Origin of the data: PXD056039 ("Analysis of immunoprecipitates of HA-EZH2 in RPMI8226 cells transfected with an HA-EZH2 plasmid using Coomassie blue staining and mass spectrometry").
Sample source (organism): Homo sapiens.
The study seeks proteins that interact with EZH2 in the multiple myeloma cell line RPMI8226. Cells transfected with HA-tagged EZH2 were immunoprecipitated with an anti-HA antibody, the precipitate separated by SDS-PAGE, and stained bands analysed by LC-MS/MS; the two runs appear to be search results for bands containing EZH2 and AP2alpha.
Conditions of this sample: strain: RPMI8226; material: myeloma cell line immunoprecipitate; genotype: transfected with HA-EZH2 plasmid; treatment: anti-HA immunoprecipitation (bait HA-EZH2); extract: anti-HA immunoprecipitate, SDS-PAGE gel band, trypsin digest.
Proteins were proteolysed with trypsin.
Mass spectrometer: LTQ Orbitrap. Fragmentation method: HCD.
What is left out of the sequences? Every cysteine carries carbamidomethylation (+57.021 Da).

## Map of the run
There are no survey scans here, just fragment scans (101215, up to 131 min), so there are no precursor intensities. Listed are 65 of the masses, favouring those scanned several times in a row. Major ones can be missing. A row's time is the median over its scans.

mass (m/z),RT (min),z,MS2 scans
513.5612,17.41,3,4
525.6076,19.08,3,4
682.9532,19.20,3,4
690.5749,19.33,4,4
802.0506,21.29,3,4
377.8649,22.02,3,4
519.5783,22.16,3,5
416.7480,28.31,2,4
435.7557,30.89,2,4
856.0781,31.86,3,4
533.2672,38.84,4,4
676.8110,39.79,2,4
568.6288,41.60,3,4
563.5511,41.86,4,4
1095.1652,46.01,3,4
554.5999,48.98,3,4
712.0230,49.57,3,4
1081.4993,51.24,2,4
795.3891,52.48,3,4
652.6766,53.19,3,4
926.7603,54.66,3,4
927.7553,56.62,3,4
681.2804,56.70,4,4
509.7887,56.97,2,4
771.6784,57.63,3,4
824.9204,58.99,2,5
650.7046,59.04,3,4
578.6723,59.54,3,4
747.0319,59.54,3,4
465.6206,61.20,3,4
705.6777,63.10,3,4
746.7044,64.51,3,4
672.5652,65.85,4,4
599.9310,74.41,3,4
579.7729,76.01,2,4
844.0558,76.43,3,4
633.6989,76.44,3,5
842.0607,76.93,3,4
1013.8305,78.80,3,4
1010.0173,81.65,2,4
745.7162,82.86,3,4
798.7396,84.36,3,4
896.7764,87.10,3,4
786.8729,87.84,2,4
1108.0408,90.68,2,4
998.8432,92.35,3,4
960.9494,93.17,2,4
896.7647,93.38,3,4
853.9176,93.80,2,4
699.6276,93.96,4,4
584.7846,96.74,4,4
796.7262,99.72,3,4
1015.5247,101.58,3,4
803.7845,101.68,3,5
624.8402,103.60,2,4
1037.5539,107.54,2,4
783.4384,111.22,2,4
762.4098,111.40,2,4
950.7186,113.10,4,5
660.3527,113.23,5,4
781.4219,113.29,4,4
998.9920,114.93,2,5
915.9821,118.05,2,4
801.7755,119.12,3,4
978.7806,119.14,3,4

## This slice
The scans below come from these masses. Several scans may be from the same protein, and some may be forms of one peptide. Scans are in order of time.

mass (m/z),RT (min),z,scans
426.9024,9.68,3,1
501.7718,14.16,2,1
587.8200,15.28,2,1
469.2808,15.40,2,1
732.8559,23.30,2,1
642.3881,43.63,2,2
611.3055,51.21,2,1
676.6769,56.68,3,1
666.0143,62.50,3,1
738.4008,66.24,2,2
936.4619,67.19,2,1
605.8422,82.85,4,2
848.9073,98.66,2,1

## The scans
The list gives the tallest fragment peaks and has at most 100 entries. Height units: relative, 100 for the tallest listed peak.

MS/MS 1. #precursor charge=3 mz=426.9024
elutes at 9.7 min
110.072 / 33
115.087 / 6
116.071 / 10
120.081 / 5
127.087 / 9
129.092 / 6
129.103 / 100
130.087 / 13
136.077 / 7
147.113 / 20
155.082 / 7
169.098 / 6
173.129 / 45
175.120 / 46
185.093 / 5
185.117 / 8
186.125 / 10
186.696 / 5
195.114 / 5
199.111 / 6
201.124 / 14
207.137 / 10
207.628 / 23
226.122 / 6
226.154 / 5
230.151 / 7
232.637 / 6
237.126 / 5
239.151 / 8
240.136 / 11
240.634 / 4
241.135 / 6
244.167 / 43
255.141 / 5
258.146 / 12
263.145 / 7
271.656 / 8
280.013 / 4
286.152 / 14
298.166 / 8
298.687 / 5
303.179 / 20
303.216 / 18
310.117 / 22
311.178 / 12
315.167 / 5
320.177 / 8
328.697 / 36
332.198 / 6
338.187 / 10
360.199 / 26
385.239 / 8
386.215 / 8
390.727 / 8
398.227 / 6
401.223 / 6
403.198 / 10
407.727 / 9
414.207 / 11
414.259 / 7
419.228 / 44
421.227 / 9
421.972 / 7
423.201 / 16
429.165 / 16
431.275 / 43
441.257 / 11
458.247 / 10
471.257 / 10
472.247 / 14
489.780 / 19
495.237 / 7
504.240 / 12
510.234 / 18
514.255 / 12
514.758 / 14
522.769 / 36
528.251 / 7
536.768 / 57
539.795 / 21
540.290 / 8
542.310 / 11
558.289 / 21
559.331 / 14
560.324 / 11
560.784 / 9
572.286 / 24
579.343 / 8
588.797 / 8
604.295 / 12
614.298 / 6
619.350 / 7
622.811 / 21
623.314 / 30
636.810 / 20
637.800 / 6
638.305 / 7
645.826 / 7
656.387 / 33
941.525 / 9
Peptide matches:
* SLHGDIPQKQR, 99%
Protein: Nucleolar RNA helicase 2 (DDX21, Q9NR30)
Fragment annotation: 175.120 is y1, 303.179 is y2, 431.275 is y3, 559.331 is y4, 656.387 is y5, 328.697 is y5 2+, 385.239 is y6 2+, 941.525 is y8, 471.257 is y8 2+, 539.795 is y9 2+, 360.199 is y9 3+, 201.124 is b2, 338.187 is b3, 510.234 is b5, 623.314 is b6, 286.152 is y2-NH3, 207.628 is y3-NH3 2+, 542.310 is y4-NH3, 271.656 is y4-NH3 2+, 320.177 is b3-H2O, 173.129 is a2, 421.227 is p-NH3 3+, 310.117 is internal HGD, 423.201 is internal LHGD, 110.072 is immonium H

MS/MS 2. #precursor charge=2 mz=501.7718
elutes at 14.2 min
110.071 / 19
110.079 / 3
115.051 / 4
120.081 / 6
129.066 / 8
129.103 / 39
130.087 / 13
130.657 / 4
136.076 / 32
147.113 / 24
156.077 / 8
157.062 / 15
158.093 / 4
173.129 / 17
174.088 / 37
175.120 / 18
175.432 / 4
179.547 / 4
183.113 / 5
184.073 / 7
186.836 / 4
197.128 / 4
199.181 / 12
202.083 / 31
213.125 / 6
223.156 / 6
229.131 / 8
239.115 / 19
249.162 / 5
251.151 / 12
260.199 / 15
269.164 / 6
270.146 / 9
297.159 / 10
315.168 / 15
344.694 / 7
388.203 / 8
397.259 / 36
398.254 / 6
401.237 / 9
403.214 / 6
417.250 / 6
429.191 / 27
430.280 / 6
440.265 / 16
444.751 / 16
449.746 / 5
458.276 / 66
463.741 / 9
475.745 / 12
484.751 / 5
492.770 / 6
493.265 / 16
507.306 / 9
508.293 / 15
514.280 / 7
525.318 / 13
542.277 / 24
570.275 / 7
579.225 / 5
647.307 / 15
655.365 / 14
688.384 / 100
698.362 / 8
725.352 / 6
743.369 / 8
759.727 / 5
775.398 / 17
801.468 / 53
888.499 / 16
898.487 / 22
Peptide matches:
* NSLYQHIK, 99%
Protein: GDNF-inducible zinc finger protein 1 (GZF1, Q9H116)
Fragment annotation: 147.113 is y1, 260.199 is y2, 397.259 is y3, 525.318 is y4, 688.384 is y5, 344.694 is y5 2+, 801.468 is y6, 401.237 is y6 2+, 888.499 is y7, 444.751 is y7 2+, 202.083 is b2, 315.168 is b3, 129.103 is y1-H2O, 130.087 is y1-NH3, 507.306 is y4-H2O, 508.293 is y4-NH3, 184.073 is b2-H2O, 297.159 is b3-H2O, 174.088 is a2, 492.770 is p-H2O 2+, 493.265 is p-NH3 2+, 223.156 is internal HI-CO, 251.151 is internal HI, 429.191 is internal YQH, 542.277 is internal LYQH, 110.071 is immonium H, 136.076 is immonium Y

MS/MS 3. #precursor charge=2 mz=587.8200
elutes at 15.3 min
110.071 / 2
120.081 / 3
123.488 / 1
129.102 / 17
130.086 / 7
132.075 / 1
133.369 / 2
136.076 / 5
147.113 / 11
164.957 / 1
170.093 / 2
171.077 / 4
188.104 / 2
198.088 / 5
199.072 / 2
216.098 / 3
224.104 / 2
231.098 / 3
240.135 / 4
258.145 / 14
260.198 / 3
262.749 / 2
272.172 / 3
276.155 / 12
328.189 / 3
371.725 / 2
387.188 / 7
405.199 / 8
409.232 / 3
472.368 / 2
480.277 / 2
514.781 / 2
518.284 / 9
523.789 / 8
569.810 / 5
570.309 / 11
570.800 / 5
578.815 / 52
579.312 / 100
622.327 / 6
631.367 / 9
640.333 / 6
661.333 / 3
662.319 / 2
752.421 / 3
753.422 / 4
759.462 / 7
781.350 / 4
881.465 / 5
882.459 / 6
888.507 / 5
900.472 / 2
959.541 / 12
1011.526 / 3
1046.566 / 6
Peptide matches:
* QSAEKLIEEK, 99%
Protein: Nucleolar RNA helicase 2 (DDX21, Q9NR30)
Fragment annotation: 147.113 is y1, 276.155 is y2, 405.199 is y3, 518.284 is y4, 631.367 is y5, 759.462 is y6, 888.507 is y7, 959.541 is y8, 480.277 is y8 2+, 1046.566 is y9, 523.789 is y9 2+, 216.098 is b2, 129.102 is y1-H2O, 130.086 is y1-NH3, 258.145 is y2-H2O, 387.188 is y3-H2O, 371.725 is y6-NH3 2+, 514.781 is y9-H2O 2+, 198.088 is b2-H2O, 199.072 is b2-NH3, 640.333 is b6-NH3, 881.465 is b8-H2O, 882.459 is b8-NH3, 188.104 is a2, 578.815 is p-H2O 2+, 579.312 is p-NH3 2+

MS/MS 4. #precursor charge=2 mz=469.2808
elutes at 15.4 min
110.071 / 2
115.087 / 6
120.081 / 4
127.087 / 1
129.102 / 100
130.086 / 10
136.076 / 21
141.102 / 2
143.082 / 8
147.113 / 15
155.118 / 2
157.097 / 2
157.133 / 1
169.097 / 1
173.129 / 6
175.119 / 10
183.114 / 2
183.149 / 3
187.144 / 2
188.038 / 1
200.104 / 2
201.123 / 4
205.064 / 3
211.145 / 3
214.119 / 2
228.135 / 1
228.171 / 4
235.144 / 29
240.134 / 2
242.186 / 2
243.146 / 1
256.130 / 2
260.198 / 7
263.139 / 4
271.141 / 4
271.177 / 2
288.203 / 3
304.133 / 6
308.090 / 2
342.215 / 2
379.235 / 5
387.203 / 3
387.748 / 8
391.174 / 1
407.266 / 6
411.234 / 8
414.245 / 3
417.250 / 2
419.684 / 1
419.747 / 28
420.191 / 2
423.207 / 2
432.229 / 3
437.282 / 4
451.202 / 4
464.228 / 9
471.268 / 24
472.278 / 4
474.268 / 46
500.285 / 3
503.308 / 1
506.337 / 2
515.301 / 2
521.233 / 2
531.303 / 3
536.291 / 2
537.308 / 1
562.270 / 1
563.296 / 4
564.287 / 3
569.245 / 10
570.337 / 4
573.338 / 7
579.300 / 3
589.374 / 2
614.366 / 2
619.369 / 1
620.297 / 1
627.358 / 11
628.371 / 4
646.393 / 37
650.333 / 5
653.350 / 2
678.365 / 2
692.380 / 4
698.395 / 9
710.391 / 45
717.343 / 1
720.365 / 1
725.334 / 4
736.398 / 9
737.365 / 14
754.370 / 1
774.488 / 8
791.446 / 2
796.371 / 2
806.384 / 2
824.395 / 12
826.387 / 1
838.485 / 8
Peptide matches:
* VKGM[+15.9949]VFLK, 99%
Protein: Nucleolar RNA helicase 2 (DDX21, Q9NR30)
Fragment annotation: 147.113 is y1, 260.198 is y2, 407.266 is y3, 506.337 is y4, 710.391 is y6, 838.485 is y7, 419.747 is y7 2+, 228.171 is b2, 432.229 is b4, 678.365 is b6, 791.446 is b7, 129.102 is y1-H2O, 130.086 is y1-NH3, 242.186 is y2-H2O, 589.374 is y5-CH4SO, 646.393 is y6-CH4SO, 774.488 is y7-CH4SO, 387.748 is y7-CH4SO 2+, 411.234 is y7-NH3 2+, 211.145 is b2-NH3, 614.366 is b6-CH4SO, 437.282 is p-CH4SO 2+, 304.133 is internal GM[+15.9949]V, 451.202 is internal GM[+15.9949]VF, 120.081 is immonium F

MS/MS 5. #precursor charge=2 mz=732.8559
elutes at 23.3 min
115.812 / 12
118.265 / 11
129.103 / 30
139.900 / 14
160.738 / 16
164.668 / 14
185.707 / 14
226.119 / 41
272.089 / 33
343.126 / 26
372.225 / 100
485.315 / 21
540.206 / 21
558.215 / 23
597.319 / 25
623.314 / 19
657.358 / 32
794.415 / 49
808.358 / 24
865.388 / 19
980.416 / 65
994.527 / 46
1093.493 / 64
Peptide matches:
* [+27.9949]-QDAQSLHGDIPQK, 90%
Protein: Nucleolar RNA helicase 2 (DDX21, Q9NR30)
Fragment annotation: 372.225 is y3, 485.315 is y4, 657.358 is y6, 794.415 is y7, 994.527 is y9, 597.319 is y11 2+, 272.089 is b2, 343.126 is b3, 558.215 is b5, 808.358 is b7, 865.388 is b8, 980.416 is b9, 1093.493 is b10, 129.103 is y1-H2O, 540.206 is b5-H2O, 226.119 is internal PQ

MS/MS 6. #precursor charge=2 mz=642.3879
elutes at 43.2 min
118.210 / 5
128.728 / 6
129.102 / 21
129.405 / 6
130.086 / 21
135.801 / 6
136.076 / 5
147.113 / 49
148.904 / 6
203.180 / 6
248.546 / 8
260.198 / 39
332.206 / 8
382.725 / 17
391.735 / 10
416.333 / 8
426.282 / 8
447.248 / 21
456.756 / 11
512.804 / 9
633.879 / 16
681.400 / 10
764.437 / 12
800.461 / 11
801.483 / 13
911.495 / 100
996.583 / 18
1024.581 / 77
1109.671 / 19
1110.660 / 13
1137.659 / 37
Peptide matches:
* RIGVPSATEIIK, 90%
Protein: Nucleolar RNA helicase 2 (DDX21, Q9NR30)
Fragment annotation: 147.113 is y1, 260.198 is y2, 426.282 is b4, 681.400 is b7, 391.735 is b8 2+, 911.495 is b9, 1024.581 is b10, 1137.659 is b11, 129.102 is y1-H2O, 130.086 is y1-NH3, 996.583 is y10-H2O, 1109.671 is y11-H2O, 764.437 is b8-H2O, 382.725 is b8-H2O 2+, 447.248 is b9-H2O 2+, 633.879 is p-NH3 2+

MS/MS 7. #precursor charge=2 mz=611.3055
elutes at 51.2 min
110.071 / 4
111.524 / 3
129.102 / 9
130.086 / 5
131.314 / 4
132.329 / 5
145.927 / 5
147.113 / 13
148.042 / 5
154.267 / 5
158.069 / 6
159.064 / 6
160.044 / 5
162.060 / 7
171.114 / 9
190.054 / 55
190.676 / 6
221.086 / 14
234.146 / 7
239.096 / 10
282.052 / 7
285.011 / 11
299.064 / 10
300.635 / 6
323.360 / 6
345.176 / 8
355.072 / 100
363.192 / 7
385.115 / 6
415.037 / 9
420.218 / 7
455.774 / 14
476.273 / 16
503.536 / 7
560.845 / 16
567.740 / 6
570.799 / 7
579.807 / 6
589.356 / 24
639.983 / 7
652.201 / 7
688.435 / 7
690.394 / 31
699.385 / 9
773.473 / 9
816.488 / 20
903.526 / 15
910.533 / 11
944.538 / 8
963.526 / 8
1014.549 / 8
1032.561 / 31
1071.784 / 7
Peptide matches:
* [+42.0106]-M[+15.9949]ESGAVLLESK, 99%
Protein: GDNF-inducible zinc finger protein 1 (GZF1, Q9H116)
Fragment annotation: 147.113 is y1, 234.146 is y2, 363.192 is y3, 476.273 is y4, 589.356 is y5, 688.435 is y6, 816.488 is y8, 903.526 is y9, 1032.561 is y10, 190.054 is b1, 129.102 is y1-H2O, 130.086 is y1-NH3, 345.176 is y3-H2O, 1014.549 is y10-H2O, 162.060 is a1

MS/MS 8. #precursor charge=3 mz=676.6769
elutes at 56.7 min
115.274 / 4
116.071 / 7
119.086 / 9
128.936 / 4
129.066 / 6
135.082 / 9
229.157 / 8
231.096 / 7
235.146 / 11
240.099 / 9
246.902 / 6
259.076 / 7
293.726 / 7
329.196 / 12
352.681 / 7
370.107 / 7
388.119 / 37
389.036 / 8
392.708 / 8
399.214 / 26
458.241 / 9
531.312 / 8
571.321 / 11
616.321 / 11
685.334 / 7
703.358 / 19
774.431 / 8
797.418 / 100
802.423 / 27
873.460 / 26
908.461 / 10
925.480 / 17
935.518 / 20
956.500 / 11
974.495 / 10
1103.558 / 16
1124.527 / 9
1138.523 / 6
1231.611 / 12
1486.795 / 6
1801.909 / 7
Peptide matches:
* RW[+31.9898]QLSVATEQPELEGPR, 85%
Protein: Nucleolar RNA helicase 2 (DDX21, Q9NR30)
Fragment annotation: 329.196 is y3, 458.241 is y4, 571.321 is y5, 797.418 is y7, 399.214 is y7 2+, 925.480 is y8, 616.321 is b4, 703.358 is b5, 802.423 is b6, 873.460 is b7, 974.495 is b8, 1103.558 is b9, 1231.611 is b10, 908.461 is y8-NH3, 685.334 is b5-H2O, 392.708 is b6-H2O 2+, 956.500 is b8-H2O, 774.431 is a6, 231.096 is internal TE

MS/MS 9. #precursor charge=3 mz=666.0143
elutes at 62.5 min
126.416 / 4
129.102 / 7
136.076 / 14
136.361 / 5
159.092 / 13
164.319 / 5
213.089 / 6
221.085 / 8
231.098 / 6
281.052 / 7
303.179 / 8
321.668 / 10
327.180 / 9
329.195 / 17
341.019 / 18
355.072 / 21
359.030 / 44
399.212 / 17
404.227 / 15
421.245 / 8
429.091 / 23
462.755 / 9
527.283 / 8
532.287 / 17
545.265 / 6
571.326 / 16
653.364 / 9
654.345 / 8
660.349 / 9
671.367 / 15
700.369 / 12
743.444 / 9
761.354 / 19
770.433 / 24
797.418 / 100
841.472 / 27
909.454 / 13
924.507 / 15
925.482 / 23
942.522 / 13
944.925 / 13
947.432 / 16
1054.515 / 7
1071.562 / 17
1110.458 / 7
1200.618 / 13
Compared with scan 8, the neutral mass is about 31.99 Da lighter. Shared peaks include scan 8's y3, y5, y7, y7 2+ and y8. Moved by the same mass: that scan's b5 to 671.367, b6 to 770.433, b7 to 841.472, b8 to 942.522, b9 to 1071.562.
Peptide matches:
* RWQLSVATEQPELEGPR, 99%
Protein: Nucleolar RNA helicase 2 (DDX21, Q9NR30)
Fragment annotation: 329.195 is y3, 571.326 is y5, 700.369 is y6, 797.418 is y7, 399.212 is y7 2+, 925.482 is y8, 1054.515 is y9, 671.367 is b5, 770.433 is b6, 841.472 is b7, 421.245 is b7 2+, 942.522 is b8, 1071.562 is b9, 653.364 is b5-H2O, 654.345 is b5-NH3, 327.180 is b5-H2O 2+, 924.507 is b8-H2O, 462.755 is b8-H2O 2+, 527.283 is b9-H2O 2+, 660.349 is p-NH3 3+, 213.089 is internal TE-H2O, 231.098 is internal TE, 159.092 is immonium W

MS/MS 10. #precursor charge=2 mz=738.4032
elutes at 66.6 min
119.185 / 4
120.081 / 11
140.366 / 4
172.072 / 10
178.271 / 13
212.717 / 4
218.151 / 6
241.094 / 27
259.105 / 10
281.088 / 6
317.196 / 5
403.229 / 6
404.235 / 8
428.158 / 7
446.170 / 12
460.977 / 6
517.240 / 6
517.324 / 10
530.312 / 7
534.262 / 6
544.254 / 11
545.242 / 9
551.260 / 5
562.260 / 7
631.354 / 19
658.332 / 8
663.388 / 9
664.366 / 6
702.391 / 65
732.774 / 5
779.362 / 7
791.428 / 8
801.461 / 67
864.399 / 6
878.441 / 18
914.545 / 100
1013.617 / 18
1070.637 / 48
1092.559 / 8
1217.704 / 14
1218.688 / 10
Peptide matches:
* NGSFGVLVATNVAAR, 99%
Protein: Nucleolar RNA helicase 2 (DDX21, Q9NR30)
Fragment annotation: 317.196 is y3, 631.354 is y6, 702.391 is y7, 801.461 is y8, 914.545 is y9, 1013.617 is y10, 1070.637 is y11, 1217.704 is y12, 172.072 is b2, 259.105 is b3, 562.260 is b6, 241.094 is b3-H2O, 446.170 is b5-NH3, 544.254 is b6-H2O, 545.242 is b6-NH3, 120.081 is immonium F

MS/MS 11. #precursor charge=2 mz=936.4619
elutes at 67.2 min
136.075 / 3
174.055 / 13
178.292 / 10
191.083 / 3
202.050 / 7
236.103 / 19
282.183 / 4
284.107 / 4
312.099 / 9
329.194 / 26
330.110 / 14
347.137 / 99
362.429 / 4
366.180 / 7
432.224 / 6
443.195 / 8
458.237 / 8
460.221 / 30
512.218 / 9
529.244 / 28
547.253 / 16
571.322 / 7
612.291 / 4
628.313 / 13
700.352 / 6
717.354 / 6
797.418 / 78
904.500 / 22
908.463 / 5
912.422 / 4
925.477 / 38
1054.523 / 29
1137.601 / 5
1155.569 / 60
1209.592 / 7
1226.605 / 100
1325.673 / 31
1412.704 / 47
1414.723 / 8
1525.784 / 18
Compared with scan 8, the neutral mass is about 156.10 Da lighter. The peaks in common include scan 8's y3, y4, y5, y7 and y8. Shifted by that mass: that scan's b4 to 460.221 (b3 here), b5 to 547.253 (b4 here), b7 to 717.354 (b6 here).
Peptide matches:
* W[+31.9898]QLSVATEQPELEGPR, 90%
Protein: Nucleolar RNA helicase 2 (DDX21, Q9NR30)
Fragment annotation: 329.194 is y3, 458.237 is y4, 571.322 is y5, 797.418 is y7, 925.477 is y8, 1054.523 is y9, 1155.569 is y10, 1226.605 is y11, 1325.673 is y12, 1412.704 is y13, 1525.784 is y14, 347.137 is b2, 460.221 is b3, 547.253 is b4, 717.354 is b6, 330.110 is b2-NH3, 443.195 is b3-NH3, 529.244 is b4-H2O, 628.313 is b5-H2O, 191.083 is a1, 432.224 is a3

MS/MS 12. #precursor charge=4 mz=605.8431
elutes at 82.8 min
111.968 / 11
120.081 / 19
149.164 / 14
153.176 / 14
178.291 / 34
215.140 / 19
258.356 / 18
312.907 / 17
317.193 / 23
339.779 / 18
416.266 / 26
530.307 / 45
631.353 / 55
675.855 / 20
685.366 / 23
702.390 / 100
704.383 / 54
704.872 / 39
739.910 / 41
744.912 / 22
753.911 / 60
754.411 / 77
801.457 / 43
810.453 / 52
Compared with scan 10, the neutral mass is about 944.55 Da heavier. Shared peaks include scan 10's y3, y6, y7 and y8.
Peptide matches:
* EITLKGFRNGSFGVLVATNVAAR, 90%
Protein: Nucleolar RNA helicase 2 (DDX21, Q9NR30)
Fragment annotation: 317.193 is y3, 416.266 is y4, 530.307 is y5, 631.353 is y6, 702.390 is y7, 801.457 is y8, 675.855 is b12 2+, 704.383 is b13 2+, 753.911 is b14 2+, 810.453 is b15 2+, 685.366 is y7-NH3, 744.912 is b14-H2O 2+, 215.140 is a2, 120.081 is immonium F, 754.411 is b14 2+ M+1

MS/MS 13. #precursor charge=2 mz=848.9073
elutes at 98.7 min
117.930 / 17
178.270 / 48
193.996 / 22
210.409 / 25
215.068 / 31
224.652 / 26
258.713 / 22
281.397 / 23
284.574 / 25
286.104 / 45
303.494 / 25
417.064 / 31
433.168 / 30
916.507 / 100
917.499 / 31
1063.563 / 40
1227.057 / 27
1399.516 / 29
Peptide matches:
* [+27.9949]-EGAFSNFPISEETIK, 40%
Protein: Nucleolar RNA helicase 2 (DDX21, Q9NR30) (or a close relative), if the peptide is right
Fragment annotation: 916.507 is y8, 1063.563 is y9, 215.068 is b2, 286.104 is b3, 433.168 is b4

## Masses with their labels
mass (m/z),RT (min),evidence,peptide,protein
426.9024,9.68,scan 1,SLHGDIPQKQR,DDX21
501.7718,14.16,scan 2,NSLYQHIK,GZF1
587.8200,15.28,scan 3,QSAEKLIEEK,DDX21
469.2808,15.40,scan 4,VKGM[+15.9949]VFLK,DDX21
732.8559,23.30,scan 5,[+27.9949]-QDAQSLHGDIPQK,DDX21
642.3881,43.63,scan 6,RIGVPSATEIIK,DDX21
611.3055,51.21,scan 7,[+42.0106]-M[+15.9949]ESGAVLLESK,GZF1
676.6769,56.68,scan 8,RW[+31.9898]QLSVATEQPELEGPR,DDX21
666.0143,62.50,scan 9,RWQLSVATEQPELEGPR,DDX21
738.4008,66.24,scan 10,NGSFGVLVATNVAAR,DDX21
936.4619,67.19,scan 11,W[+31.9898]QLSVATEQPELEGPR,DDX21
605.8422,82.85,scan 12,EITLKGFRNGSFGVLVATNVAAR,DDX21
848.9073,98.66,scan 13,[+27.9949]-EGAFSNFPISEETIK (only a guess),"DDX21 (or a close relative), if the peptide is right"

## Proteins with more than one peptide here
- Scans 1, 3, 4, 5, 6, 8, 9, 10, 11 and 12: 9 peptides of Nucleolar RNA helicase 2 (DDX21, Q9NR30). These scans cover residues 462-499, 562-573, 596-605, 669-676 and 702-718 of its 783 residues. Scan 13 may belong here too.
- Scans 2 and 7: 2 peptides of GDNF-inducible zinc finger protein 1 (GZF1, Q9H116). These scans cover residues 1-11 and 532-539 of its 711 residues.